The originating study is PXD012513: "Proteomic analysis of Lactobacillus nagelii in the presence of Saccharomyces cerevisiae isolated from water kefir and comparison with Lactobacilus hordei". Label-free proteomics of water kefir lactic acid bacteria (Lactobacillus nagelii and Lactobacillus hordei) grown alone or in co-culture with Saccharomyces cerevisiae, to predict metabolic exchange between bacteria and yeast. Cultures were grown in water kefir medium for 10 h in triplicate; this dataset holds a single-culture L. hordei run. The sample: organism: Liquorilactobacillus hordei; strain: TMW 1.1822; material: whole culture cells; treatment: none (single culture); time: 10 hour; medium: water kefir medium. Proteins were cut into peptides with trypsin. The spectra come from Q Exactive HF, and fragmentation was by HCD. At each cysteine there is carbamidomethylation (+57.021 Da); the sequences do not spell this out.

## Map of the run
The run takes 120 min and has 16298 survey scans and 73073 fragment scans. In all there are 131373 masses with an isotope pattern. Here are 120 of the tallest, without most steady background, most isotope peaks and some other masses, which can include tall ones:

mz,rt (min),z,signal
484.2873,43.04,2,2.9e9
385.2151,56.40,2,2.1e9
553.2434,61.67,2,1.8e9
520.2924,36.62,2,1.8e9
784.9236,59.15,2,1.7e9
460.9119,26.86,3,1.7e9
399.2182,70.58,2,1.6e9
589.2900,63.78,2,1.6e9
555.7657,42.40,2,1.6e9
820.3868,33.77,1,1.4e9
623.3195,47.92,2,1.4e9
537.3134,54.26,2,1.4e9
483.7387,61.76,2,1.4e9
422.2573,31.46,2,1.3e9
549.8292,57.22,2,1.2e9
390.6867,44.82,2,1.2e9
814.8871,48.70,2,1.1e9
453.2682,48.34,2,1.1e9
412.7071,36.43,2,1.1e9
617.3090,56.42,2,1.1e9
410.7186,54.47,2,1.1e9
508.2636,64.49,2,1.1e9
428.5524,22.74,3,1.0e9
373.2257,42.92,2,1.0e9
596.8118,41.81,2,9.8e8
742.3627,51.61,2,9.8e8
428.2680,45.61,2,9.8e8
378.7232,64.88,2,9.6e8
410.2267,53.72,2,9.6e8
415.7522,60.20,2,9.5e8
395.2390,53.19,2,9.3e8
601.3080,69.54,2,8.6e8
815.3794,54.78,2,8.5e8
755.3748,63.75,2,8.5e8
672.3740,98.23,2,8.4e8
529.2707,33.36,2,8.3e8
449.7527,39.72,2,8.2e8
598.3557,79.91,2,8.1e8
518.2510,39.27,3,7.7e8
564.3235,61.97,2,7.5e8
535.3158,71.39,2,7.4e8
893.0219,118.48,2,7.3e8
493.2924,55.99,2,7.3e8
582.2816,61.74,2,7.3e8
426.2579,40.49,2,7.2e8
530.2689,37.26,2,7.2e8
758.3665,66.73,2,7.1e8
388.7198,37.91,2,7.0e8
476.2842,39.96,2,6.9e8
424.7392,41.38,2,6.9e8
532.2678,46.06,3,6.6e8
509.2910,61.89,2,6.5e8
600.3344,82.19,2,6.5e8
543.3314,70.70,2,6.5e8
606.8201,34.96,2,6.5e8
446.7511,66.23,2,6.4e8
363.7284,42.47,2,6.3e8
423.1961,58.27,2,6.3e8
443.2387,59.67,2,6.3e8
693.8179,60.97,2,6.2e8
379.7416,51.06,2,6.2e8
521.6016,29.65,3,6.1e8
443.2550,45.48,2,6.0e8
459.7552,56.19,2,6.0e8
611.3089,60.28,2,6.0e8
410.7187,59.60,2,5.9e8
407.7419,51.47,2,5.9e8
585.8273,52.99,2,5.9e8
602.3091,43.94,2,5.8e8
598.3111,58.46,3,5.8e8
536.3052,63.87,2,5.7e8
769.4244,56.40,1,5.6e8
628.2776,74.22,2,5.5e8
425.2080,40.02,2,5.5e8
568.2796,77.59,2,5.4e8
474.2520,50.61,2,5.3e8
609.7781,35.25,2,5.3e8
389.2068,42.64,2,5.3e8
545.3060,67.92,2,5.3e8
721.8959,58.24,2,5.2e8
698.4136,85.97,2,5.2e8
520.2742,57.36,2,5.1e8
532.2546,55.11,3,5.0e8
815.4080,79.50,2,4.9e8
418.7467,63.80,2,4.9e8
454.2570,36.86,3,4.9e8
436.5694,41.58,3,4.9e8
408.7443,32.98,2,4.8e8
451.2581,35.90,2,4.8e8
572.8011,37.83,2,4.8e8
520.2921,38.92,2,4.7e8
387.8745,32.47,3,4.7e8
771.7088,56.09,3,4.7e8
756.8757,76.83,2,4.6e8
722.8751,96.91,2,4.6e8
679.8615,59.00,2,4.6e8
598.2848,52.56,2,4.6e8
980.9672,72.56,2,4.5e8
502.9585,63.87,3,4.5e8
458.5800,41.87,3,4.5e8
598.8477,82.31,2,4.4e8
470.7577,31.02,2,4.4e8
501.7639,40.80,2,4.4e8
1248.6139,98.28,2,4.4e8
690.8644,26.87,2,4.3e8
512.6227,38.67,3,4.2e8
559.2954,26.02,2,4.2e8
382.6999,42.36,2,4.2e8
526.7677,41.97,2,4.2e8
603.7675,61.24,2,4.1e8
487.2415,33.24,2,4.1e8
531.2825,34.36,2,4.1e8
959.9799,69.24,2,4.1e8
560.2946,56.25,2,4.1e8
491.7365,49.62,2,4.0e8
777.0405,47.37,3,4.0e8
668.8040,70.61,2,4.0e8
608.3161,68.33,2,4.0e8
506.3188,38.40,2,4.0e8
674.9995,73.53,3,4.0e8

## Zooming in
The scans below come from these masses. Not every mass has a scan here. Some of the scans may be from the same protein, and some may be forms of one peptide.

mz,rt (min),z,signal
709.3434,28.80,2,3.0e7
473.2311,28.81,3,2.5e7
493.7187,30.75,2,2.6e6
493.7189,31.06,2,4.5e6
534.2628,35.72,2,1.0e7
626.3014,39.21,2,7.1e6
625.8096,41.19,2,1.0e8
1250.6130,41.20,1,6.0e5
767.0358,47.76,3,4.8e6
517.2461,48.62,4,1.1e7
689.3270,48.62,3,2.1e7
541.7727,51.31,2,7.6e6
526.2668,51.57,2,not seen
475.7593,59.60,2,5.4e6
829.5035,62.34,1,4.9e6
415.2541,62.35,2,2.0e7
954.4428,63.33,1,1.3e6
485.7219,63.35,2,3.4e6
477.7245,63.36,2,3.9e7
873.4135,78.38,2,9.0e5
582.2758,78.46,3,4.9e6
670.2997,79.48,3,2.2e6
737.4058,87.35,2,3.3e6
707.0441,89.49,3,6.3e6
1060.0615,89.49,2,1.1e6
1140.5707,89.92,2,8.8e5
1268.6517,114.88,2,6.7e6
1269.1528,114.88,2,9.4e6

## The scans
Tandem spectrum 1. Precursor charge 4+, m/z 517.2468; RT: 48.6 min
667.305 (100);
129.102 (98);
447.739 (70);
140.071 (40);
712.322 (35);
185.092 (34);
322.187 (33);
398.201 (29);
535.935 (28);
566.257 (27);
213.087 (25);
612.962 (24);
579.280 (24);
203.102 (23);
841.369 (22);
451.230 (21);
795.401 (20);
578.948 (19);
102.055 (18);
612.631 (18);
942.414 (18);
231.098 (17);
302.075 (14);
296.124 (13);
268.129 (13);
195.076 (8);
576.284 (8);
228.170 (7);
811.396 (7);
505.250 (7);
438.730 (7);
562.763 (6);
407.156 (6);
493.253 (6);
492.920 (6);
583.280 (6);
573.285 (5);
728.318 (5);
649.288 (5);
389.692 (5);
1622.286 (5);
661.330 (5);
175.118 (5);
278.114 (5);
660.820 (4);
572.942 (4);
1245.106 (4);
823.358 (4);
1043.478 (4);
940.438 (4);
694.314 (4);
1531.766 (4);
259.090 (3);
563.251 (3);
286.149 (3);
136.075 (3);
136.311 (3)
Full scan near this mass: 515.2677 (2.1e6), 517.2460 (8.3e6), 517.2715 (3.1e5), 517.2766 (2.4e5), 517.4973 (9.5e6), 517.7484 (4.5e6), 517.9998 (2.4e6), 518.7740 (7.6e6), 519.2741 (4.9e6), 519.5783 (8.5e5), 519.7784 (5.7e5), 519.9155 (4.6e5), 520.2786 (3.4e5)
Best candidate: ETTEERPVDDVKTDEFR - 99%
From: Cell division protein FtsZ (ftsZ, A0A3Q8C9U5, Liquorilactobacillus hordei)
Fragment assignments: 175.118 -> y1+, 322.187 -> y2+, 451.230 -> y3+, 566.257 -> y4+, 667.305 -> y5+, 795.401 -> y6+, 398.201 -> y6++, 447.739 -> y7++, 505.250 -> y8++, 562.763 -> y9++, 660.820 -> y11++, 492.920 -> y12+++, 535.935 -> y13+++, 578.948 -> y14+++, 612.631 -> y15+++, 231.098 -> b2+, 649.288 -> y5-H2O+, 389.692 -> y6-NH3++, 438.730 -> y7-H2O++, 213.087 -> b2-H2O+, 728.318 -> b6-H2O+, 102.055 -> a1+, 203.102 -> a2+, 228.170 -> internal-VK, 259.090 -> internal-EE, 286.149 -> internal-ER, 493.253 -> y12+++ M+1, 579.280 -> y14+++ M+1, 612.962 -> y15+++ M+1

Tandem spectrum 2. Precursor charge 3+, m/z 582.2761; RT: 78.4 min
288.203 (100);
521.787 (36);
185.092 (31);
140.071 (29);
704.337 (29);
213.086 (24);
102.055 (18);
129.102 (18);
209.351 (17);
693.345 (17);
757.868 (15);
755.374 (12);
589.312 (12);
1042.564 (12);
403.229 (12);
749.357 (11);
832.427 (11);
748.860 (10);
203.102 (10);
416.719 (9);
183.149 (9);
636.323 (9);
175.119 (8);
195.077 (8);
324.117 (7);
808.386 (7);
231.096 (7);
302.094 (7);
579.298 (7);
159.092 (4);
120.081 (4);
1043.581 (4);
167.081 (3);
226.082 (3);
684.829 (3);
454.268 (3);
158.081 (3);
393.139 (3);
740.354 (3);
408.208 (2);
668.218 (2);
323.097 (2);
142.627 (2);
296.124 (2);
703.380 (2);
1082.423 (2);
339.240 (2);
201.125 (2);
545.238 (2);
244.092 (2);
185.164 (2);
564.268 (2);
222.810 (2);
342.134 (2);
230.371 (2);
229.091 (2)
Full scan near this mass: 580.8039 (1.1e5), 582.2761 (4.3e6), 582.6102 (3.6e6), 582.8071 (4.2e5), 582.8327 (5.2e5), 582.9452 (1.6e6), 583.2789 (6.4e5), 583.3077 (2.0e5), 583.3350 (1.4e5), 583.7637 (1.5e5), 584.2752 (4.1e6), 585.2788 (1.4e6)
Best candidate: ETENNDPLKDWDLR - 99%
From: Cell division protein FtsZ (ftsZ, A0A3Q8C9U5, Liquorilactobacillus hordei)
Fragment assignments: 175.119 -> y1+, 288.203 -> y2+, 403.229 -> y3+, 589.312 -> y4+, 704.337 -> y5+, 832.427 -> y6+, 416.719 -> y6++, 1042.564 -> y8+, 521.787 -> y8++, 579.298 -> y9++, 636.323 -> y10++, 693.345 -> y11++, 757.868 -> y12++, 808.386 -> y13++, 231.096 -> b2+, 408.208 -> y6-NH3++, 684.829 -> y11-NH3++, 748.860 -> y12-H2O++, 749.357 -> y12-NH3++, 213.086 -> b2-H2O+, 342.134 -> b3-H2O+, 102.055 -> a1+, 203.102 -> a2+, 226.082 -> internal-EN-H2O, 229.091 -> internal-NN, 244.092 -> internal-EN, 339.240 -> internal-PLK, 454.268 -> internal-DPLK, 545.238 -> internal-KDWD, 755.374 -> internal-PLKDWD, 159.092 -> immonium W

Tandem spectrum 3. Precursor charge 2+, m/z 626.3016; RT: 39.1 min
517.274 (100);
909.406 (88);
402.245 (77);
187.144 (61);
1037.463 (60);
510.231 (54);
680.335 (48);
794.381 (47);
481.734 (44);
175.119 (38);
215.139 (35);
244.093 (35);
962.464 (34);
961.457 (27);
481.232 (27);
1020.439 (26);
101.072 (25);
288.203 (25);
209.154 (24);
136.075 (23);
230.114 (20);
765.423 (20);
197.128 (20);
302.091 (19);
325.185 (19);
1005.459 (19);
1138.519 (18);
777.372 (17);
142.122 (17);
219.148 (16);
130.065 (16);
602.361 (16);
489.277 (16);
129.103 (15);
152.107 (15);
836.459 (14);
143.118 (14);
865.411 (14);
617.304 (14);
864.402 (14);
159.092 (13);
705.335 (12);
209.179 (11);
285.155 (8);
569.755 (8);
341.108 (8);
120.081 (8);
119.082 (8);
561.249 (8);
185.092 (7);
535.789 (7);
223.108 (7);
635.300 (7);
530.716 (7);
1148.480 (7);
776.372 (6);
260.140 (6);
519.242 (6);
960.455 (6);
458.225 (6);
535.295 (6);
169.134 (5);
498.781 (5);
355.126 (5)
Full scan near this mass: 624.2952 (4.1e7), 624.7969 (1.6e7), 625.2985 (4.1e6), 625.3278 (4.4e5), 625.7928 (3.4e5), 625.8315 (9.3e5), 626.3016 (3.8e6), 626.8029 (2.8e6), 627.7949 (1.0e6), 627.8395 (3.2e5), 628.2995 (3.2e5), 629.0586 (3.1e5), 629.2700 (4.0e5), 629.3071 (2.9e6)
Best candidate: LTQDNYN[Deamidated]NLR - 95%; LTQDNYNN[Deamidated]LR - 5%
From: Cell division protein FtsZ (ftsZ, A0A3Q8C9U5, Liquorilactobacillus hordei)
Fragment assignments, taking the likeliest candidate: 175.119 -> y1+, 288.203 -> y2+, 402.245 -> y3+, 517.274 -> y4+, 680.335 -> y5+, 794.381 -> y6+, 909.406 -> y7+, 1037.463 -> y8+, 519.242 -> y8++, 1138.519 -> y9+, 569.755 -> y9++, 215.139 -> b2+, 458.225 -> b4+, 1020.439 -> y8-NH3+, 510.231 -> y8-H2O++, 561.249 -> y9-NH3++, 197.128 -> b2-H2O+, 325.185 -> b3-H2O+, 187.144 -> a2+, 617.304 -> parent-H2O++, 230.114 -> internal-TQ, 244.093 -> internal-QD, 101.072 -> immonium Q, 136.075 -> immonium Y

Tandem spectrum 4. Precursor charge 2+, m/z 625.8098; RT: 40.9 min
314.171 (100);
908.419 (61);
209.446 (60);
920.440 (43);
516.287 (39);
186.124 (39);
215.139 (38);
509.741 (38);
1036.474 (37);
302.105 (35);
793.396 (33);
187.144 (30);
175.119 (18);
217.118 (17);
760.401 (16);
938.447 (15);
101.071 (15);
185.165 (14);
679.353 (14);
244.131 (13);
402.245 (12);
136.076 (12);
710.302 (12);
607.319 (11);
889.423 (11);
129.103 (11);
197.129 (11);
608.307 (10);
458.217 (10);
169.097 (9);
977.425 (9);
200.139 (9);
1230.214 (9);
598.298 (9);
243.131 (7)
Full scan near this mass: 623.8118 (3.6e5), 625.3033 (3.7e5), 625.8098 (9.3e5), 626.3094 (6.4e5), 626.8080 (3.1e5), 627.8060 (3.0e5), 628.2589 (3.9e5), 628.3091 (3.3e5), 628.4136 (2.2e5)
Against scan 3, this peptide measures about 0.98 Da lighter. Recurring here: scan 3's b2+, b4+, y1+ and y3+. Shifted by that mass: that scan's y4+ to 516.287, y5+ to 679.353, y6+ to 793.396, y7+ to 908.419, y8+ to 1036.474.
Best candidate: LTQDNYNNLR - 99%
From: Cell division protein FtsZ (ftsZ, A0A3Q8C9U5, Liquorilactobacillus hordei)
Fragment assignments: 175.119 -> y1+, 402.245 -> y3+, 516.287 -> y4+, 679.353 -> y5+, 793.396 -> y6+, 908.419 -> y7+, 1036.474 -> y8+, 215.139 -> b2+, 458.217 -> b4+, 509.741 -> y8-H2O++, 197.129 -> b2-H2O+, 187.144 -> a2+, 101.071 -> immonium Q, 136.076 -> immonium Y

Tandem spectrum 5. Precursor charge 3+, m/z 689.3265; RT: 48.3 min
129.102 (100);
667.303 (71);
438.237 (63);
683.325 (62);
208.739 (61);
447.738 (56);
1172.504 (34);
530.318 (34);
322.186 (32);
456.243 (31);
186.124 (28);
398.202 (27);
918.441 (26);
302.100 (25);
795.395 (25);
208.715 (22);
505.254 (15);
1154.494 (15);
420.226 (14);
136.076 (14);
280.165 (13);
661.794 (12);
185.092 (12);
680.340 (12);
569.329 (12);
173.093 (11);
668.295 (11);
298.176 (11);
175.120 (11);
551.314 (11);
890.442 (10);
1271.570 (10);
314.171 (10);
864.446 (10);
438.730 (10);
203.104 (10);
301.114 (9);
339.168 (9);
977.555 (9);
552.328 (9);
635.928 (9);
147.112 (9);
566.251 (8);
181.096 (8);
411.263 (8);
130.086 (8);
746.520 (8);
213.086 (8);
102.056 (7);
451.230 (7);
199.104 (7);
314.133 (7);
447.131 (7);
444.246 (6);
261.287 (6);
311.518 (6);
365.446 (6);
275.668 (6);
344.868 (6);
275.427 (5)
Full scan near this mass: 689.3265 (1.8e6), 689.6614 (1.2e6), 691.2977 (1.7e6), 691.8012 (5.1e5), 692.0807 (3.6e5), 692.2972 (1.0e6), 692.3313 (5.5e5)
The same neutral mass as scan 1, in a different charge state and at about the same time. The peaks in common include that scan's y2+, y3+, y4+, y5+, y6+, y6++, y7++ and y8++.
Best candidate: ETTEERPVDDVKTDEFR - 99%
From: Cell division protein FtsZ (ftsZ, A0A3Q8C9U5, Liquorilactobacillus hordei)
Fragment assignments: 175.120 -> y1+, 322.186 -> y2+, 451.230 -> y3+, 566.251 -> y4+, 667.303 -> y5+, 795.395 -> y6+, 398.202 -> y6++, 447.738 -> y7++, 505.254 -> y8++, 918.441 -> y15++, 1172.504 -> b10+, 1271.570 -> b11+, 438.730 -> y7-H2O++, 213.086 -> b2-H2O+, 314.133 -> b3-H2O+, 1154.494 -> b10-H2O+, 102.056 -> a1+, 203.104 -> a2+, 683.325 -> parent-H2O+++, 444.246 -> internal-DVKT

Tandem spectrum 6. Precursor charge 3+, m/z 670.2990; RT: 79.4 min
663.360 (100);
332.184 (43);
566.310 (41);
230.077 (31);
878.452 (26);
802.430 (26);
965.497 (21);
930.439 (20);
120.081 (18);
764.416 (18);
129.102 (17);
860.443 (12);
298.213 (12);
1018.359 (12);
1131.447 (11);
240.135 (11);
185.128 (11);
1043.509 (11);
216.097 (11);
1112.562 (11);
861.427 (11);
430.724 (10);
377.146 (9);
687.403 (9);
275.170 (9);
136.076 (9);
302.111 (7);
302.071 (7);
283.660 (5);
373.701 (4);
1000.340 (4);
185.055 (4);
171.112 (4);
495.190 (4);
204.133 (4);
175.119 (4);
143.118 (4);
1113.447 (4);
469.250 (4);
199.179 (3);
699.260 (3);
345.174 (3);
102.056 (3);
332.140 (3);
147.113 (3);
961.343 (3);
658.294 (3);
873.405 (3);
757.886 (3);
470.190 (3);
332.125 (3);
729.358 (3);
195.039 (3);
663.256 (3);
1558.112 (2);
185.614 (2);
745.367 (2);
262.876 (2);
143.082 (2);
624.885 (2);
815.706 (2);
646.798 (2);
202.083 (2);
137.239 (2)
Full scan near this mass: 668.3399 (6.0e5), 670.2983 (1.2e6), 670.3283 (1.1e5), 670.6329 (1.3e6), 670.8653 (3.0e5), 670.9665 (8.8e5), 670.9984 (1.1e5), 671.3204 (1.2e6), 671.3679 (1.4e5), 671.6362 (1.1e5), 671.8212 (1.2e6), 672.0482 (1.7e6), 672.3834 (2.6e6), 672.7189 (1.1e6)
Best candidate: EKDDNDEDGLNTPPFFR - 99%
From: Cell division protein FtsZ (ftsZ, A0A3Q8C9U5, Liquorilactobacillus hordei)
Fragment assignments: 175.119 -> y1+, 469.250 -> y3+, 566.310 -> y4+, 283.660 -> y4++, 663.360 -> y5+, 332.184 -> y5++, 764.416 -> y6+, 878.452 -> y7+, 961.343 -> b8+, 1018.359 -> b9+, 1131.447 -> b10+, 373.701 -> y6-H2O++, 860.443 -> y7-H2O+, 861.427 -> y7-NH3+, 430.724 -> y7-H2O++, 240.135 -> b2-H2O+, 470.190 -> b4-H2O+, 699.260 -> b6-H2O+, 1000.340 -> b9-H2O+, 1113.447 -> b10-H2O+, 102.056 -> a1+, 345.174 -> a3+, 143.118 -> internal-GL-CO, 171.112 -> internal-GL, 202.083 -> internal-DN-CO, 216.097 -> internal-NT, 230.077 -> internal-DN, 120.081 -> immonium F
Probable co-eluting peptide: IAILGGSGSQFYK [z=2] - 147.113 -> y1+, 185.128 -> b2+, 298.213 -> b3+, 729.358 -> y6+, 873.405 -> y8+, 1043.509 -> y10+

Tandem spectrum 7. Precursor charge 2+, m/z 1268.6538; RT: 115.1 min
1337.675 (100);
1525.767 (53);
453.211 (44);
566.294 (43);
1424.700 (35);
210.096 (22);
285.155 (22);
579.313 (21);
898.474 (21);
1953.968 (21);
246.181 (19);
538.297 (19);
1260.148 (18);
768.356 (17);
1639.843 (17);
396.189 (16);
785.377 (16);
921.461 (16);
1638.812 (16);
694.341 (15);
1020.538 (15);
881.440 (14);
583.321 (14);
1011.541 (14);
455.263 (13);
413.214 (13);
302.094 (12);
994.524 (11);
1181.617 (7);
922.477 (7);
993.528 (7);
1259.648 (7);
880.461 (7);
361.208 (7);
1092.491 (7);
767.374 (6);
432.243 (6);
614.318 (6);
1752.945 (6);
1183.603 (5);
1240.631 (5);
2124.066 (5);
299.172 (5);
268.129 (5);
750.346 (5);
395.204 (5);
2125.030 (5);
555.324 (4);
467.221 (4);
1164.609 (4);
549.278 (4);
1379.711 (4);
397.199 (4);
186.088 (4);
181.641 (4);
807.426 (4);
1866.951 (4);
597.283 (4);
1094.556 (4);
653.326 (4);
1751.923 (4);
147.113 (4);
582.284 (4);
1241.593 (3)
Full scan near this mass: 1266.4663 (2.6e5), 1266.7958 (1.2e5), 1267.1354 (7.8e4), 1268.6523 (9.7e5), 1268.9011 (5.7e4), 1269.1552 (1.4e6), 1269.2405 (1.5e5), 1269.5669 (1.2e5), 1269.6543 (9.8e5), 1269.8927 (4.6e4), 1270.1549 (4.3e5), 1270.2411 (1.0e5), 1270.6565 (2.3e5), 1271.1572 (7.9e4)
Best candidate: QGVQGISDLITSPGYVNLDFADVK - 99%
From: Cell division protein FtsZ (ftsZ, A0A3Q8C9U5, Liquorilactobacillus hordei)
Fragment assignments: 147.113 -> y1+, 246.181 -> y2+, 361.208 -> y3+, 432.243 -> y4+, 579.313 -> y5+, 694.341 -> y6+, 807.426 -> y7+, 921.461 -> y8+, 1020.538 -> y9+, 1183.603 -> y10+, 1240.631 -> y11+, 1337.675 -> y12+, 1424.700 -> y13+, 1525.767 -> y14+, 1638.812 -> y15+, 1751.923 -> y16+, 1866.951 -> y17+, 1953.968 -> y18+, 2124.066 -> y20+, 186.088 -> b2+, 285.155 -> b3+, 413.214 -> b4+, 583.321 -> b6+, 785.377 -> b8+, 898.474 -> b9+, 1011.541 -> b10+, 268.129 -> b3-NH3+, 395.204 -> b4-H2O+, 396.189 -> b4-NH3+, 453.211 -> b5-NH3+, 566.294 -> b6-NH3+, 653.326 -> b7-NH3+, 767.374 -> b8-H2O+, 768.356 -> b8-NH3+, 880.461 -> b9-H2O+, 881.440 -> b9-NH3+, 993.528 -> b10-H2O+, 994.524 -> b10-NH3+, 1181.617 -> b12-H2O+, 555.324 -> a6+, 1259.648 -> parent-H2O++, 1260.148 -> parent-NH3++, 299.172 -> internal-QGI

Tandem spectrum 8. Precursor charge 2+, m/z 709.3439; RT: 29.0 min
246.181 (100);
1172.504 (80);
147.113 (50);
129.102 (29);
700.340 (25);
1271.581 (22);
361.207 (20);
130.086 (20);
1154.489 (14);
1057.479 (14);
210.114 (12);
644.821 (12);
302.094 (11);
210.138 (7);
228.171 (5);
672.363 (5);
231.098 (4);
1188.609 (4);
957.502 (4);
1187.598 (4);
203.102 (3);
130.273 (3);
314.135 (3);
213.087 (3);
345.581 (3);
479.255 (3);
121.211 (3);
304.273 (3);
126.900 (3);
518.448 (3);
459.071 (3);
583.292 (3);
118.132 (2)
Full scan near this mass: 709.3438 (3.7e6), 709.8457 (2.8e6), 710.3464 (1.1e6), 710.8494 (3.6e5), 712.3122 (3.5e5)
Relative to scan 5, this peptide measures about 648.28 Da lighter. Recurring here: scan 5's b10+ and b11+. Moved by the same mass: scan 5's y6+ to 147.113 (y1+ here).
Best candidate: ETTEERPVDDVK - 99%
From: Cell division protein FtsZ (ftsZ, A0A3Q8C9U5, Liquorilactobacillus hordei)
Fragment assignments: 147.113 -> y1+, 246.181 -> y2+, 361.207 -> y3+, 672.363 -> y6+, 957.502 -> y8+, 479.255 -> y8++, 1187.598 -> y10+, 644.821 -> y11++, 231.098 -> b2+, 1057.479 -> b9+, 1172.504 -> b10+, 1271.581 -> b11+, 129.102 -> y1-H2O+, 130.086 -> y1-NH3+, 228.171 -> y2-H2O+, 213.087 -> b2-H2O+, 314.135 -> b3-H2O+, 1154.489 -> b10-H2O+, 203.102 -> a2+, 700.340 -> parent-H2O++, 1188.609 -> y10+ M+1

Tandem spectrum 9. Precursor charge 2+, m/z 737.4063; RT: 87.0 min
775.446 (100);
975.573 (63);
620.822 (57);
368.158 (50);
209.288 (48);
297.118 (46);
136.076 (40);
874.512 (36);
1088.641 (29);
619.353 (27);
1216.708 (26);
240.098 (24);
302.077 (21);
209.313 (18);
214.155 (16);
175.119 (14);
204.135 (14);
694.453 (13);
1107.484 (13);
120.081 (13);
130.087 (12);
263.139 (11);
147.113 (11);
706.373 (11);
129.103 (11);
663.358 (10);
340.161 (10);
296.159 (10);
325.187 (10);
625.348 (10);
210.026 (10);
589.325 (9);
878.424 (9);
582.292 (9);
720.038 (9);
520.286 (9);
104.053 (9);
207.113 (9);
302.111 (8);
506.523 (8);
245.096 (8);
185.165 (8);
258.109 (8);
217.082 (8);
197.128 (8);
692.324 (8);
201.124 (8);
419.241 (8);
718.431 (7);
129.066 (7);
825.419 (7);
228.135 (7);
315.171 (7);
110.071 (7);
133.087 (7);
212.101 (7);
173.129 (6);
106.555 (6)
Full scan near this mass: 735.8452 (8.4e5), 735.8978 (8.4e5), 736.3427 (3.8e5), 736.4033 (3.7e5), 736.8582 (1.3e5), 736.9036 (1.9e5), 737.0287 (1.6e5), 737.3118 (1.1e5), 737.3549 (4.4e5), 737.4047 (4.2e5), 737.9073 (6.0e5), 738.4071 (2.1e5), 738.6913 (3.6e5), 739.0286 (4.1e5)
Best candidate: EQGALTVGVVTRPF - 99%
From: Cell division protein FtsZ (ftsZ, A0A3Q8C9U5, Liquorilactobacillus hordei)
Fragment assignments: 263.139 -> y2+, 419.241 -> y3+, 520.286 -> y4+, 619.353 -> y5+, 718.431 -> y6+, 775.446 -> y7+, 874.512 -> y8+, 975.573 -> y9+, 1088.641 -> y10+, 1216.708 -> y12+, 258.109 -> b2+, 240.098 -> b2-H2O+, 297.118 -> b3-H2O+, 368.158 -> b4-H2O+, 582.292 -> b6-H2O+, 129.066 -> internal-GA, 173.129 -> internal-TV-CO, 201.124 -> internal-TV, 120.081 -> immonium F

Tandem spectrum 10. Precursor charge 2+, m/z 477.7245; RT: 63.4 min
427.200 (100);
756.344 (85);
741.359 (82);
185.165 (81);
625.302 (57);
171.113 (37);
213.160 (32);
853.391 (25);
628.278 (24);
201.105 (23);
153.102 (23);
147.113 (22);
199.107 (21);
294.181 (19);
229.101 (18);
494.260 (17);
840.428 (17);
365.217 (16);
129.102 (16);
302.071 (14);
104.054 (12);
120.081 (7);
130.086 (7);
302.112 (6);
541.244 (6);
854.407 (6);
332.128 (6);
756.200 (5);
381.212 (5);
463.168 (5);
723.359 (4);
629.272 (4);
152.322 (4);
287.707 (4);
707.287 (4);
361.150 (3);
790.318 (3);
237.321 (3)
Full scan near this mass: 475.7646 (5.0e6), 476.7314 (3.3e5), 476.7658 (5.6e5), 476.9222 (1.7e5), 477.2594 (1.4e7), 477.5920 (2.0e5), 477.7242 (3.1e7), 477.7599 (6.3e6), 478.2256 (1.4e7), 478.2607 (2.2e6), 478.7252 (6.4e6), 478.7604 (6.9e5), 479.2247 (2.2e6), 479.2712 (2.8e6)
Best candidate: TPMMEAFK - 99%
From: Cell division protein FtsZ (ftsZ, A0A3Q8C9U5, Liquorilactobacillus hordei)
Fragment assignments: 147.113 -> y1+, 294.181 -> y2+, 365.217 -> y3+, 494.260 -> y4+, 625.302 -> y5+, 756.344 -> y6+, 853.391 -> y7+, 427.200 -> y7++, 199.107 -> b2+, 129.102 -> y1-H2O+, 130.086 -> y1-NH3+, 790.318 -> b7-H2O+, 171.113 -> a2+, 201.105 -> internal-PM-CO, 229.101 -> internal-PM, 332.128 -> internal-MEA, 463.168 -> internal-MMEA, 707.287 -> internal-PMMEAF, 104.054 -> immonium M, 120.081 -> immonium F

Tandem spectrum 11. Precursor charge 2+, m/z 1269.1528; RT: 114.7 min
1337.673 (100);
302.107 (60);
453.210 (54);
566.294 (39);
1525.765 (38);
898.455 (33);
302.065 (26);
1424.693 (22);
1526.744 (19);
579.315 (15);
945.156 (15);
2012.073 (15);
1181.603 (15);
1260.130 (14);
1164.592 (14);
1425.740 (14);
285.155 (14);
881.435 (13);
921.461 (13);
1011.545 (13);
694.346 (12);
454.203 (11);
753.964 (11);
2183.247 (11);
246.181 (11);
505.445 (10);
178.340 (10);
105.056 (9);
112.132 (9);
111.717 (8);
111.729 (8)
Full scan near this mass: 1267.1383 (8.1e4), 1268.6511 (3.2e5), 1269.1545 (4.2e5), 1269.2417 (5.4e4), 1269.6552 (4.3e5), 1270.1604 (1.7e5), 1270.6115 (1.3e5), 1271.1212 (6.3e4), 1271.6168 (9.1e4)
Best candidate: QGVQGISDLITSPGYVNLDFADVK at M+1 - 90%
From: Cell division protein FtsZ (ftsZ, A0A3Q8C9U5, Liquorilactobacillus hordei)
Fragment assignments: 246.181 -> y2+, 579.315 -> y5+, 694.346 -> y6+, 921.461 -> y8+, 1337.673 -> y12+, 1424.693 -> y13+, 1525.765 -> y14+, 285.155 -> b3+, 898.455 -> b9+, 1011.545 -> b10+, 453.210 -> b5-NH3+, 566.294 -> b6-NH3+, 881.435 -> b9-NH3+, 1181.603 -> b12-H2O+, 1260.130 -> parent-NH3++

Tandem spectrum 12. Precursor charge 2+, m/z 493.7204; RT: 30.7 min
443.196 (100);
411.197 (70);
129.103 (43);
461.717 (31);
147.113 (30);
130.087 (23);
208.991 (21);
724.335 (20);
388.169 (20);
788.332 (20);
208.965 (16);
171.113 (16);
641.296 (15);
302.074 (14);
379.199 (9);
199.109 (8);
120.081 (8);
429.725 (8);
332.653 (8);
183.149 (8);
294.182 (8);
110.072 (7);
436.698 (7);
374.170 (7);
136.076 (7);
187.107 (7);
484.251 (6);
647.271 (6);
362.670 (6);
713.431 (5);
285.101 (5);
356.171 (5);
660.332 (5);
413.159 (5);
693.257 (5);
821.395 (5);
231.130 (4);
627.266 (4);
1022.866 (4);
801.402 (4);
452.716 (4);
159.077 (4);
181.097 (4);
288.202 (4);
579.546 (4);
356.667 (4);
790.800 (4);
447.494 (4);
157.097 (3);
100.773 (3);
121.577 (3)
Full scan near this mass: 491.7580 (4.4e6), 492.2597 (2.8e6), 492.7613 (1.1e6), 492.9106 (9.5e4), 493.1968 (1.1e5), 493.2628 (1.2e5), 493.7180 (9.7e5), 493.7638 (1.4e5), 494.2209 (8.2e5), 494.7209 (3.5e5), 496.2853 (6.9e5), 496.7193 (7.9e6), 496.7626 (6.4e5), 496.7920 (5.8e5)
Relative to scan 10, this peptide measures about 31.99 Da heavier. Shared peaks include scan 10's b2+, y1+ and y2+. Moved by the same mass, divided by the ion's charge: that scan's y6+ to 788.332, y7++ to 443.196.
Best candidate: TPM[Oxidation]M[Oxidation]EAFK - 99%
From: Cell division protein FtsZ (ftsZ, A0A3Q8C9U5, Liquorilactobacillus hordei)
Fragment assignments: 147.113 -> y1+, 294.182 -> y2+, 641.296 -> y5+, 788.332 -> y6+, 443.196 -> y7++, 199.109 -> b2+, 693.257 -> b6+, 129.103 -> y1-H2O+, 130.087 -> y1-NH3+, 724.335 -> y6-CH4SO+, 411.197 -> y7-CH4SO++, 181.097 -> b2-H2O+, 171.113 -> a2+, 120.081 -> immonium F

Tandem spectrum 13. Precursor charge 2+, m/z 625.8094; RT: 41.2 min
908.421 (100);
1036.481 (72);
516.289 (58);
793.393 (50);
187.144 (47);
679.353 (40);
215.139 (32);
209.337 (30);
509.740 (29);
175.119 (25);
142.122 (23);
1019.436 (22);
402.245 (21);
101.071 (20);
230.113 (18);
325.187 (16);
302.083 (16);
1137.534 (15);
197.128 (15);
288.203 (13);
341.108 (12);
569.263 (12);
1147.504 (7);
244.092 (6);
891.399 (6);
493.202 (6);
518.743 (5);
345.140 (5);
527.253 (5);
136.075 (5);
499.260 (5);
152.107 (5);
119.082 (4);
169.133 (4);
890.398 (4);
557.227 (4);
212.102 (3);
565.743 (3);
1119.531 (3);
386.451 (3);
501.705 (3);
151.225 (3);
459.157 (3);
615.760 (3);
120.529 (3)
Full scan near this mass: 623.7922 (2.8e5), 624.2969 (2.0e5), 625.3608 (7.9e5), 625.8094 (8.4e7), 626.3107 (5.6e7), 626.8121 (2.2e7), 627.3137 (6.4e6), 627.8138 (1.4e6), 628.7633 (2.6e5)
The same precursor as scan 4 and at about the same time. Recurring here: scan 4's b2+, y1+, y3+, y4+, y5+, y6+, y7+ and y8+.
Best candidate: LTQDNYNNLR - 99%
From: Cell division protein FtsZ (ftsZ, A0A3Q8C9U5, Liquorilactobacillus hordei)
Fragment assignments: 175.119 -> y1+, 288.203 -> y2+, 402.245 -> y3+, 516.289 -> y4+, 679.353 -> y5+, 793.393 -> y6+, 908.421 -> y7+, 1036.481 -> y8+, 518.743 -> y8++, 1137.534 -> y9+, 569.263 -> y9++, 215.139 -> b2+, 499.260 -> y4-NH3+, 891.399 -> y7-NH3+, 509.740 -> y8-H2O++, 197.128 -> b2-H2O+, 325.187 -> b3-H2O+, 187.144 -> a2+, 212.102 -> internal-TQ-H2O, 230.113 -> internal-TQ, 244.092 -> internal-QD, 345.140 -> internal-TQD, 101.071 -> immonium Q, 136.075 -> immonium Y

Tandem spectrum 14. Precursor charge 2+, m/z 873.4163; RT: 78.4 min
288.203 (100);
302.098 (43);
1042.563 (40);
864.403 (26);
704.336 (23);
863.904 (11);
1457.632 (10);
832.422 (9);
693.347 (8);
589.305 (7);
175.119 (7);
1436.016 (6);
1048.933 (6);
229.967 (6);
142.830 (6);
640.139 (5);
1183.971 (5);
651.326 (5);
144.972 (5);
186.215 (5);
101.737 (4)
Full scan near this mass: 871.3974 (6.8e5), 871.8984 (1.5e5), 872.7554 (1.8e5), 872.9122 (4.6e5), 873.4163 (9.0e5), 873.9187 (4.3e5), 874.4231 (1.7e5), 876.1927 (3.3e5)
Best candidate: ETENNDPLKDWDLR at M+1 - 99%
From: Cell division protein FtsZ (ftsZ, A0A3Q8C9U5, Liquorilactobacillus hordei)
Fragment assignments: 175.119 -> y1+, 288.203 -> y2+, 589.305 -> y4+, 704.336 -> y5+, 832.422 -> y6+, 1042.563 -> y8+, 693.347 -> y11++, 1457.632 -> b12+, 863.904 -> parent-H2O++, 864.403 -> parent-NH3++

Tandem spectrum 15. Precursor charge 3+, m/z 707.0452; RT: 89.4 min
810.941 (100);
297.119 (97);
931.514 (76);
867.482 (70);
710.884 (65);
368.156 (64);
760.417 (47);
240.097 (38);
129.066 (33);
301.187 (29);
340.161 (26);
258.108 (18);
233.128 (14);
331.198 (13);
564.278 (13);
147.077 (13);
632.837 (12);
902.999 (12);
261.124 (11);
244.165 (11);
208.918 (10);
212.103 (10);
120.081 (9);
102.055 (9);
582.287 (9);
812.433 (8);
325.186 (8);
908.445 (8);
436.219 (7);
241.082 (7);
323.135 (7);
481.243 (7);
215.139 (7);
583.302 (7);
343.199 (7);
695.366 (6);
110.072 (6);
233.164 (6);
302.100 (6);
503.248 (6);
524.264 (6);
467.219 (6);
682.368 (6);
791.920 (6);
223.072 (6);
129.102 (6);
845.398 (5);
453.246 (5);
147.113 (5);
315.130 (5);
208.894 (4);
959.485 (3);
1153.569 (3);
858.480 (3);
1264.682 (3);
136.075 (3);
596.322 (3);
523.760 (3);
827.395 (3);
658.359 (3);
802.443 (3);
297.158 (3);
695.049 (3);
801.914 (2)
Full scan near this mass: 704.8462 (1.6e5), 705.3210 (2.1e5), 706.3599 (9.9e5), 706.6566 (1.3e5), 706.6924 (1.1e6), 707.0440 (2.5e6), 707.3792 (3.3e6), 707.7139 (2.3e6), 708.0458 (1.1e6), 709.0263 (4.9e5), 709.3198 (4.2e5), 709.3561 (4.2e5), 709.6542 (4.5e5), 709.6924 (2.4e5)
Best candidate: EQGALTVGVVTRPFSFEGPK - 99%
From: Cell division protein FtsZ (ftsZ, A0A3Q8C9U5, Liquorilactobacillus hordei)
Fragment assignments: 147.113 -> y1+, 244.165 -> y2+, 301.187 -> y3+, 908.445 -> y8+, 583.302 -> y10++, 632.837 -> y11++, 682.368 -> y12++, 710.884 -> y13++, 760.417 -> y14++, 810.941 -> y15++, 867.482 -> y16++, 902.999 -> y17++, 931.514 -> y18++, 258.108 -> b2+, 315.130 -> b3+, 129.102 -> y1-H2O+, 524.264 -> y9-NH3++, 858.480 -> y16-H2O++, 240.097 -> b2-H2O+, 241.082 -> b2-NH3+, 297.119 -> b3-H2O+, 368.156 -> b4-H2O+, 481.243 -> b5-H2O+, 582.287 -> b6-H2O+, 102.055 -> a1+, 129.066 -> internal-GA, 215.139 -> internal-LT, 343.199 -> internal-GALT, 120.081 -> immonium F

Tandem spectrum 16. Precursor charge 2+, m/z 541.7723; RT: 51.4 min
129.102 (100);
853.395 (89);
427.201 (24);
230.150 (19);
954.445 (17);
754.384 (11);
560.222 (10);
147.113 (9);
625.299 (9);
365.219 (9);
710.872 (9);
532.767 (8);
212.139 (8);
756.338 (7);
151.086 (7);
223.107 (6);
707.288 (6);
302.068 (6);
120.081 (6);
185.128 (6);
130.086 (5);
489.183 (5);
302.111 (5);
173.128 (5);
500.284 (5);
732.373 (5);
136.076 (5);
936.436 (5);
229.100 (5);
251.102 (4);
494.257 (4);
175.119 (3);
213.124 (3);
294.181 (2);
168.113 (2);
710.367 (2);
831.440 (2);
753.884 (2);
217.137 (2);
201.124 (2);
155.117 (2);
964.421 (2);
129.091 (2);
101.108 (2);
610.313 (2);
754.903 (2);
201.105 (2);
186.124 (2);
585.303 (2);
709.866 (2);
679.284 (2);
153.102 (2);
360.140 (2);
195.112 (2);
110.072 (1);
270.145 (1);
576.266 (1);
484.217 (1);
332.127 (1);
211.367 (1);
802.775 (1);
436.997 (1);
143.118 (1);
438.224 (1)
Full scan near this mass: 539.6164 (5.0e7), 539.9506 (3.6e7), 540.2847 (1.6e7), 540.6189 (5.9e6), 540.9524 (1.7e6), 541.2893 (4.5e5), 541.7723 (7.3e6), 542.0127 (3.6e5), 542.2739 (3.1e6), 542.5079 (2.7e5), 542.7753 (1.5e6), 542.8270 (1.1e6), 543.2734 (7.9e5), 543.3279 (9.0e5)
Relative to scan 10, the neutral mass is about 128.10 Da heavier. Shared peaks include scan 10's y1+, y2+, y3+, y4+, y5+, y6+, y7+ and y7++.
Best candidate: KTPMMEAFK - 99%
From: Cell division protein FtsZ (ftsZ, A0A3Q8C9U5, Liquorilactobacillus hordei)
Fragment assignments: 147.113 -> y1+, 294.181 -> y2+, 365.219 -> y3+, 494.257 -> y4+, 625.299 -> y5+, 756.338 -> y6+, 853.395 -> y7+, 427.201 -> y7++, 954.445 -> y8+, 230.150 -> b2+, 936.436 -> b8+, 129.102 -> y1-H2O+, 130.086 -> y1-NH3+, 212.139 -> b2-H2O+, 213.124 -> b2-NH3+, 101.108 -> a1+, 532.767 -> parent-H2O++, 201.105 -> internal-PM-CO, 229.100 -> internal-PM, 332.127 -> internal-MEA, 360.140 -> internal-PMM, 489.183 -> internal-PMME, 560.222 -> internal-PMMEA, 707.288 -> internal-PMMEAF, 120.081 -> immonium F

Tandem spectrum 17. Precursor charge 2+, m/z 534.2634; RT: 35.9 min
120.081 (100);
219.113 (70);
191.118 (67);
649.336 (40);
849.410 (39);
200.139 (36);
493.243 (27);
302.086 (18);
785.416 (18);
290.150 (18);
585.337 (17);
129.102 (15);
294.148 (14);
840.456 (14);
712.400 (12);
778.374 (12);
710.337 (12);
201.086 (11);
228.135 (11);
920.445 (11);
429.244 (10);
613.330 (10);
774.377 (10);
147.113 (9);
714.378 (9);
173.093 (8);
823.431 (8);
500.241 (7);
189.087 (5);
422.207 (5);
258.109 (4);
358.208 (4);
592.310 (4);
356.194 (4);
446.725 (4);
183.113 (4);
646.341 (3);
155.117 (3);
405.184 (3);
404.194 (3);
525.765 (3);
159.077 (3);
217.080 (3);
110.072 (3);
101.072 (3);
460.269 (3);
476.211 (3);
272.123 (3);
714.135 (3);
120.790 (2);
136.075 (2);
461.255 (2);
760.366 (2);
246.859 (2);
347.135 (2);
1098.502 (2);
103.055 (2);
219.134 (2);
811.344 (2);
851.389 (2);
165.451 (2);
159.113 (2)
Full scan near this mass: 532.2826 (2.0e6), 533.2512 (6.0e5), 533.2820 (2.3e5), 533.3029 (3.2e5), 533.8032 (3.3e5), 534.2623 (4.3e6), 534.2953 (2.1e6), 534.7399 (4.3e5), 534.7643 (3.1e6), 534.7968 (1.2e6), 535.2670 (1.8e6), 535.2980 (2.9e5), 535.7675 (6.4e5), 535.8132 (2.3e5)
Best candidate: FAAEGVAQM[Oxidation]K - 99%
From: Cell division protein FtsZ (ftsZ, A0A3Q8C9U5, Liquorilactobacillus hordei)
Fragment assignments: 147.113 -> y1+, 294.148 -> y2+, 422.207 -> y3+, 493.243 -> y4+, 592.310 -> y5+, 649.336 -> y6+, 778.374 -> y7+, 849.410 -> y8+, 920.445 -> y9+, 219.113 -> b2+, 290.150 -> b3+, 476.211 -> b5+, 774.377 -> b8+, 129.102 -> y1-H2O+, 358.208 -> y3-CH4SO+, 404.194 -> y3-H2O+, 405.184 -> y3-NH3+, 429.244 -> y4-CH4SO+, 585.337 -> y6-CH4SO+, 714.378 -> y7-CH4SO+, 760.366 -> y7-H2O+, 785.416 -> y8-CH4SO+, 191.118 -> a2+, 173.093 -> internal-AE-CO, 201.086 -> internal-AE, 228.135 -> internal-GVA, 258.109 -> internal-AEG, 272.123 -> internal-AAE, 356.194 -> internal-GVAQ, 101.072 -> immonium Q, 120.081 -> immonium F

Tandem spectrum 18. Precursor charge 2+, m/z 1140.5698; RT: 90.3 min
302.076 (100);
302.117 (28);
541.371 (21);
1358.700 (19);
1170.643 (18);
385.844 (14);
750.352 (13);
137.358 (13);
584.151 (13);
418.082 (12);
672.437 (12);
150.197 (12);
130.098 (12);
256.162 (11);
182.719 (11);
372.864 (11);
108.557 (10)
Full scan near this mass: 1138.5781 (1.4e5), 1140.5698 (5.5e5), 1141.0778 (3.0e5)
Best candidate: GADM[Oxidation]IFVTAGMGGGTGTGAAPIIAK - 60%
From: Cell division protein FtsZ (ftsZ, A0A3Q8C9U5, Liquorilactobacillus hordei), if the peptide is right
Fragment assignments: 541.371 -> y5+, 1170.643 -> y14+, 1358.700 -> y16+, 750.352 -> b7+

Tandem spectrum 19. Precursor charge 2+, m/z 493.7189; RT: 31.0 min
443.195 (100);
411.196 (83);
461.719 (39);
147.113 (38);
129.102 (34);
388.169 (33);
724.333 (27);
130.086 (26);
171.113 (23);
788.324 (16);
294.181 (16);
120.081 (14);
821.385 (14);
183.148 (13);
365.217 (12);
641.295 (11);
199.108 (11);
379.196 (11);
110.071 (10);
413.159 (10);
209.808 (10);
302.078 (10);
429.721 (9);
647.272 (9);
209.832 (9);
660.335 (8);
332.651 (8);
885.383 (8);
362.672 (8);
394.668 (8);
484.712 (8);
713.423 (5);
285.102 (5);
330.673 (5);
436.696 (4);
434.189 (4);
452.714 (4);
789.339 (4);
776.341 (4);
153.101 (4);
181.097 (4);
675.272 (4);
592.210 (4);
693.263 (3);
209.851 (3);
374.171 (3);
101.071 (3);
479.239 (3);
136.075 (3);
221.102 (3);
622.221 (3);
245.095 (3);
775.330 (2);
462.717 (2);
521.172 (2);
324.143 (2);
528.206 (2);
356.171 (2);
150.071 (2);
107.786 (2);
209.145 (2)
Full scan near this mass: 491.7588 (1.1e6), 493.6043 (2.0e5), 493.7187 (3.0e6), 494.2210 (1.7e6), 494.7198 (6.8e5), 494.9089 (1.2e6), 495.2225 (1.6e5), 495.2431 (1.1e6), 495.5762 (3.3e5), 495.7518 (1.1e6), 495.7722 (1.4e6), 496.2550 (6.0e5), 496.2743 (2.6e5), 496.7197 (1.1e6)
Same precursor as scan 12 and at about the same time. The peaks in common include that scan's b2+, b6+, y1+, y2+, y5+, y6+ and y7++.
Best candidate: TPM[Oxidation]M[Oxidation]EAFK - 99%
From: Cell division protein FtsZ (ftsZ, A0A3Q8C9U5, Liquorilactobacillus hordei)
Fragment assignments: 147.113 -> y1+, 294.181 -> y2+, 365.217 -> y3+, 641.295 -> y5+, 788.324 -> y6+, 394.668 -> y6++, 885.383 -> y7+, 443.195 -> y7++, 199.108 -> b2+, 622.221 -> b5+, 693.263 -> b6+, 129.102 -> y1-H2O+, 130.086 -> y1-NH3+, 724.333 -> y6-CH4SO+, 362.672 -> y6-CH4SO++, 821.385 -> y7-CH4SO+, 411.196 -> y7-CH4SO++, 434.189 -> y7-H2O++, 181.097 -> b2-H2O+, 171.113 -> a2+, 461.719 -> parent-CH4SO++, 484.712 -> parent-H2O++, 245.095 -> internal-PM[Oxidation], 521.172 -> internal-PM[Oxidation]M[Oxidation]E, 592.210 -> internal-PM[Oxidation]M[Oxidation]EA, 120.081 -> immonium F

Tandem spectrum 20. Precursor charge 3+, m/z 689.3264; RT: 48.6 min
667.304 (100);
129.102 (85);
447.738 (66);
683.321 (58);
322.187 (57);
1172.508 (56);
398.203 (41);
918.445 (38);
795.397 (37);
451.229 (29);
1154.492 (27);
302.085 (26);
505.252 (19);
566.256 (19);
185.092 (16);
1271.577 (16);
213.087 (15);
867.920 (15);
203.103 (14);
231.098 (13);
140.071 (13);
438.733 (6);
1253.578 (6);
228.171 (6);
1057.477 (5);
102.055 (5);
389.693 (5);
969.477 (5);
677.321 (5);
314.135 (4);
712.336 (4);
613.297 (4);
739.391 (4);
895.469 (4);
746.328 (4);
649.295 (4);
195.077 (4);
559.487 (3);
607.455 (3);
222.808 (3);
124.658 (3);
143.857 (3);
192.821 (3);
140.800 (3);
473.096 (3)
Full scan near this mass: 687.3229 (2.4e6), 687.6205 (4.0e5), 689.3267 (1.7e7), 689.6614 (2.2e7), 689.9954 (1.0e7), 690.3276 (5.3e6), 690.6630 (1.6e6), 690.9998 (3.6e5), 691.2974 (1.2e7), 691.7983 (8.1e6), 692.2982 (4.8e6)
Same precursor as scan 5 and at about the same time. Recurring here: that scan's y3+, y4+, y5+, y6+, y6++, y7++, y8++ and y15++.
Best candidate: ETTEERPVDDVKTDEFR - 99%
From: Cell division protein FtsZ (ftsZ, A0A3Q8C9U5, Liquorilactobacillus hordei)
Fragment assignments: 322.187 -> y2+, 451.229 -> y3+, 566.256 -> y4+, 667.304 -> y5+, 795.397 -> y6+, 398.203 -> y6++, 447.738 -> y7++, 505.252 -> y8++, 867.920 -> y14++, 918.445 -> y15++, 231.098 -> b2+, 746.328 -> b6+, 1057.477 -> b9+, 1172.508 -> b10+, 1271.577 -> b11+, 649.295 -> y5-H2O+, 389.693 -> y6-NH3++, 438.733 -> y7-H2O++, 213.087 -> b2-H2O+, 314.135 -> b3-H2O+, 1154.492 -> b10-H2O+, 1253.578 -> b11-H2O+, 102.055 -> a1+, 203.103 -> a2+, 683.321 -> parent-H2O+++, 228.171 -> internal-VK

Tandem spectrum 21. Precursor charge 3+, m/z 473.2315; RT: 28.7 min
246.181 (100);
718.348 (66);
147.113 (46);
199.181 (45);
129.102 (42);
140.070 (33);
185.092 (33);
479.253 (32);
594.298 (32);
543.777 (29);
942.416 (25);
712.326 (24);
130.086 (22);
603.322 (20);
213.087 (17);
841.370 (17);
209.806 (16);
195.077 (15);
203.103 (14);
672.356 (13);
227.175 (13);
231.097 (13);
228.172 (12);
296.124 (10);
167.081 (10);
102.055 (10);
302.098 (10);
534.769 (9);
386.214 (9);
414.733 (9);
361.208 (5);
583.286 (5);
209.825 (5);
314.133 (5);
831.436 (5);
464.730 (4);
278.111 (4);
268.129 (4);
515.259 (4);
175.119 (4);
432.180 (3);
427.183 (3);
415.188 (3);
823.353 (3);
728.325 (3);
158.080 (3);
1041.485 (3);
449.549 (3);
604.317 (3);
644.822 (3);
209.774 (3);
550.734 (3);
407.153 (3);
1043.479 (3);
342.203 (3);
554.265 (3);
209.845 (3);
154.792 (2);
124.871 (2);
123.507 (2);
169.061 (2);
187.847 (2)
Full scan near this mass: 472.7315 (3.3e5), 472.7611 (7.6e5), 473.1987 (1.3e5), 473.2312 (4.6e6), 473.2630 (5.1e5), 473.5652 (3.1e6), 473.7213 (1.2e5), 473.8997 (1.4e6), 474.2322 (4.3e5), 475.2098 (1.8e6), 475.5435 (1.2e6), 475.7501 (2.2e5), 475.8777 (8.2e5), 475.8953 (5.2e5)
The same neutral mass as scan 8, in a different charge state and at about the same time. Shared peaks include scan 8's b2+, y1+, y2+, y3+, y6+, y8++ and y11++.
Best candidate: ETTEERPVDDVK - 99%
From: Cell division protein FtsZ (ftsZ, A0A3Q8C9U5, Liquorilactobacillus hordei)
Fragment assignments: 147.113 -> y1+, 246.181 -> y2+, 361.208 -> y3+, 672.356 -> y6+, 414.733 -> y7++, 479.253 -> y8++, 543.777 -> y9++, 594.298 -> y10++, 644.822 -> y11++, 231.097 -> b2+, 129.102 -> y1-H2O+, 130.086 -> y1-NH3+, 228.172 -> y2-H2O+, 534.769 -> y9-H2O++, 213.087 -> b2-H2O+, 314.133 -> b3-H2O+, 728.325 -> b6-H2O+, 102.055 -> a1+, 203.103 -> a2+, 427.183 -> internal-PVDD
Probable co-eluting peptide: IIDGATAQR [z=2] - 175.119 -> y1+, 227.175 -> b2+, 342.203 -> b3+, 603.322 -> y6+, 718.348 -> y7+, 831.436 -> y8+

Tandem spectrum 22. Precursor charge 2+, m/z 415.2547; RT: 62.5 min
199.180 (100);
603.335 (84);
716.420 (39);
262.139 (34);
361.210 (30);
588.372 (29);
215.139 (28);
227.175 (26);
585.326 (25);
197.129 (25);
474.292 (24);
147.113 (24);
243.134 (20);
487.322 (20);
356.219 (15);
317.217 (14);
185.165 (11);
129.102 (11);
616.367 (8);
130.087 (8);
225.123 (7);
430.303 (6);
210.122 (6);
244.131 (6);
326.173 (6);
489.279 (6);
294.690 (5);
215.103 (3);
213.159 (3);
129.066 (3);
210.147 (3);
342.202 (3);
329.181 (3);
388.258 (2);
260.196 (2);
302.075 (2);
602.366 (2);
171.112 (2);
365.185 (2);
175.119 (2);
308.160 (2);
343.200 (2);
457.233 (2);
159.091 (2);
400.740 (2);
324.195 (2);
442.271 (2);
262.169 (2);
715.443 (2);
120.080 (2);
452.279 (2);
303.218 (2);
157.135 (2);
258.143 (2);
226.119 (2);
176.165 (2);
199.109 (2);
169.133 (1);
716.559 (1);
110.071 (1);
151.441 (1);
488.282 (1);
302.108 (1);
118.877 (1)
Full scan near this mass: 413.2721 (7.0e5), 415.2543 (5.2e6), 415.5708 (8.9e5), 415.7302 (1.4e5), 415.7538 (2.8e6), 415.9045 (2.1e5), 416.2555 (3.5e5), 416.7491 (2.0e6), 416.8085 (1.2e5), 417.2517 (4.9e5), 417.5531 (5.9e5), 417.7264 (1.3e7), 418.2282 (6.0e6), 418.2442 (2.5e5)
Best candidate: LLEIVDK - 99%
From: Cell division protein FtsZ (ftsZ, A0A3Q8C9U5, Liquorilactobacillus hordei)
Fragment assignments: 147.113 -> y1+, 262.139 -> y2+, 361.210 -> y3+, 474.292 -> y4+, 603.335 -> y5+, 716.420 -> y6+, 227.175 -> b2+, 356.219 -> b3+, 129.102 -> y1-H2O+, 130.087 -> y1-NH3+, 244.131 -> y2-H2O+, 343.200 -> y3-H2O+, 585.326 -> y5-H2O+, 199.180 -> a2+, 185.165 -> internal-IV-CO, 213.159 -> internal-IV, 215.103 -> internal-VD, 324.195 -> internal-EIV-H2O, 342.202 -> internal-EIV, 457.233 -> internal-EIVD
Probable co-eluting peptide: EITGLGLK [z=2] - 243.134 -> b2+, 260.196 -> y2+, 317.217 -> y3+, 430.303 -> y4+, 487.322 -> y5+, 588.372 -> y6+

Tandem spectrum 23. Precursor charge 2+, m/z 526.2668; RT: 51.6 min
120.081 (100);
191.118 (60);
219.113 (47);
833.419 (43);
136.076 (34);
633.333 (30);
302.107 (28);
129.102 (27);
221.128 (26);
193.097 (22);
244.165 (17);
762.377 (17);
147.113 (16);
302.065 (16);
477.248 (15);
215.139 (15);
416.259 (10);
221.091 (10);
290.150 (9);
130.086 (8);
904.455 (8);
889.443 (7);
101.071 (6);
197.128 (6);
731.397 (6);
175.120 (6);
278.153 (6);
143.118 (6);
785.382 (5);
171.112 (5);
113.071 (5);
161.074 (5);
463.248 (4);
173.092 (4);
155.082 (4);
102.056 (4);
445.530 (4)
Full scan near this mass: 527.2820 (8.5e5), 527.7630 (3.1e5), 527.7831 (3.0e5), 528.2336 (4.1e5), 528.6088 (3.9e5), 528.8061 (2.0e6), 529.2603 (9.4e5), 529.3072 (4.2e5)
Compared with scan 17, this peptide measures about 15.99 Da lighter. The peaks in common include scan 17's b2+, b3+ and y1+. Moved by the same mass: that scan's y2+ to 278.153, y4+ to 477.248, y6+ to 633.333, y7+ to 762.377, y8+ to 833.419.
Best candidate: FAAEGVAQMK - 99%
From: Cell division protein FtsZ (ftsZ, A0A3Q8C9U5, Liquorilactobacillus hordei)
Fragment assignments: 147.113 -> y1+, 278.153 -> y2+, 477.248 -> y4+, 633.333 -> y6+, 762.377 -> y7+, 833.419 -> y8+, 904.455 -> y9+, 219.113 -> b2+, 290.150 -> b3+, 129.102 -> y1-H2O+, 130.086 -> y1-NH3+, 191.118 -> a2+, 143.118 -> internal-VA-CO, 171.112 -> internal-VA, 101.071 -> immonium Q, 102.056 -> immonium E, 120.081 -> immonium F

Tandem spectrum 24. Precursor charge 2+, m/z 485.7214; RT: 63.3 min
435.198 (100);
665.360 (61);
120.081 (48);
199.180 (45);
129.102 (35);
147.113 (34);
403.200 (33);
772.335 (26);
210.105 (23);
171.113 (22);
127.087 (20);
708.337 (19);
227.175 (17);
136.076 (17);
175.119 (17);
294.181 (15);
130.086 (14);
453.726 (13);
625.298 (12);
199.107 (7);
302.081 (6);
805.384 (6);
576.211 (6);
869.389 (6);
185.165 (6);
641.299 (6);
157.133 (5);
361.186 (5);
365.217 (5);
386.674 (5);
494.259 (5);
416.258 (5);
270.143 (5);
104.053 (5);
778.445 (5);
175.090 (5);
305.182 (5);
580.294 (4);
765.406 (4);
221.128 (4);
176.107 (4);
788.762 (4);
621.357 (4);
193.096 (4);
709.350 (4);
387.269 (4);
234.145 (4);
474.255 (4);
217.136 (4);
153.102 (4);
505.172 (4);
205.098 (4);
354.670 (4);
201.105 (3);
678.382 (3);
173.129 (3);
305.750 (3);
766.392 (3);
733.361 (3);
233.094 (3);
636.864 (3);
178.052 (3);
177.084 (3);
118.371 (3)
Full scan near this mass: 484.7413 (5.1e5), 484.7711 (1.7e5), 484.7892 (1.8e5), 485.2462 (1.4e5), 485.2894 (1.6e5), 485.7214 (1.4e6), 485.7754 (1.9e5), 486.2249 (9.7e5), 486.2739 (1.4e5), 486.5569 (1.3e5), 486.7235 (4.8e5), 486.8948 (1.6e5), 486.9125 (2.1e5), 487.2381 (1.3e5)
Compared with scan 19, the neutral mass is about 16.00 Da lighter. Shared peaks include scan 19's b2+, y1+, y2+ and y3+. Shifted by that mass, divided by the ion's charge: that scan's y5+ to 625.298, y6+ to 772.335, y6++ to 386.674, y7+ to 869.389, y7++ to 435.198.
Best candidate: TPM[Oxidation]MEAFK - 65%; TPMM[Oxidation]EAFK - 30%
From: Cell division protein FtsZ (ftsZ, A0A3Q8C9U5, Liquorilactobacillus hordei)
Fragment assignments, taking the likeliest candidate: 147.113 -> y1+, 294.181 -> y2+, 365.217 -> y3+, 494.259 -> y4+, 625.298 -> y5+, 772.335 -> y6+, 386.674 -> y6++, 869.389 -> y7+, 435.198 -> y7++, 199.107 -> b2+, 129.102 -> y1-H2O+, 130.086 -> y1-NH3+, 708.337 -> y6-CH4SO+, 354.670 -> y6-CH4SO++, 805.384 -> y7-CH4SO+, 403.200 -> y7-CH4SO++, 171.113 -> a2+, 453.726 -> parent-CH4SO++, 576.211 -> internal-PM[Oxidation]MEA, 104.053 -> immonium M, 120.081 -> immonium F

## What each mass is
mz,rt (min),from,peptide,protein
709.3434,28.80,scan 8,ETTEERPVDDVK,ftsZ
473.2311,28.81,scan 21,ETTEERPVDDVK,ftsZ
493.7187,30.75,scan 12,TPM[Oxidation]M[Oxidation]EAFK,ftsZ
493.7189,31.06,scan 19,TPM[Oxidation]M[Oxidation]EAFK,ftsZ
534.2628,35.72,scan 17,FAAEGVAQM[Oxidation]K,ftsZ
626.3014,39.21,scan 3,LTQDNYN[Deamidated]NLR (site uncertain),ftsZ
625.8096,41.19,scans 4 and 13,LTQDNYNNLR,ftsZ
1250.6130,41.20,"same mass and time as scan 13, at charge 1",LTQDNYNNLR,ftsZ
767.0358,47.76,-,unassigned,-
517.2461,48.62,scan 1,ETTEERPVDDVKTDEFR,ftsZ
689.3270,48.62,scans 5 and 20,ETTEERPVDDVKTDEFR,ftsZ
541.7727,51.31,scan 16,KTPMMEAFK,ftsZ
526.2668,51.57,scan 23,FAAEGVAQMK,ftsZ
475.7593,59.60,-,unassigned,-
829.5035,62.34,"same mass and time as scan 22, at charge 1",LLEIVDK,ftsZ
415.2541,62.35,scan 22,LLEIVDK,ftsZ
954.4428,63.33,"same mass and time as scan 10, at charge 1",TPMMEAFK,ftsZ
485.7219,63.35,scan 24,TPM[Oxidation]MEAFK (site uncertain),ftsZ
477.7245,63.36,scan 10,TPMMEAFK,ftsZ
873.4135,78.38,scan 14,ETENNDPLKDWDLR at M+1,ftsZ
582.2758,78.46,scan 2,ETENNDPLKDWDLR,ftsZ
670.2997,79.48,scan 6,EKDDNDEDGLNTPPFFR,ftsZ
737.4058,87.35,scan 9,EQGALTVGVVTRPF,ftsZ
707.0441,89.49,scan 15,EQGALTVGVVTRPFSFEGPK,ftsZ
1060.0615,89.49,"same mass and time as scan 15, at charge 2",EQGALTVGVVTRPFSFEGPK,ftsZ
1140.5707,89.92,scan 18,GADM[Oxidation]IFVTAGMGGGTGTGAAPIIAK (uncertain),"ftsZ, if the peptide is right"
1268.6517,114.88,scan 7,QGVQGISDLITSPGYVNLDFADVK,ftsZ
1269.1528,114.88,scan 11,QGVQGISDLITSPGYVNLDFADVK at M+1,ftsZ

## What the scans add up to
- Scans 1, 2, 3, 4, 5, 6, 7, 8, 9, 10, 11, 12, 13, 14, 15, 16, 17, 19, 20, 21, 22, 23 and 24: 12 peptides of Cell division protein FtsZ (ftsZ, A0A3Q8C9U5, Liquorilactobacillus hordei). These scans cover residues 124-143, 147-156, 170-185, 193-216, 329-338, 348-361, 363-379 and 396-412 of its 416 residues. Scan 18 may belong here too.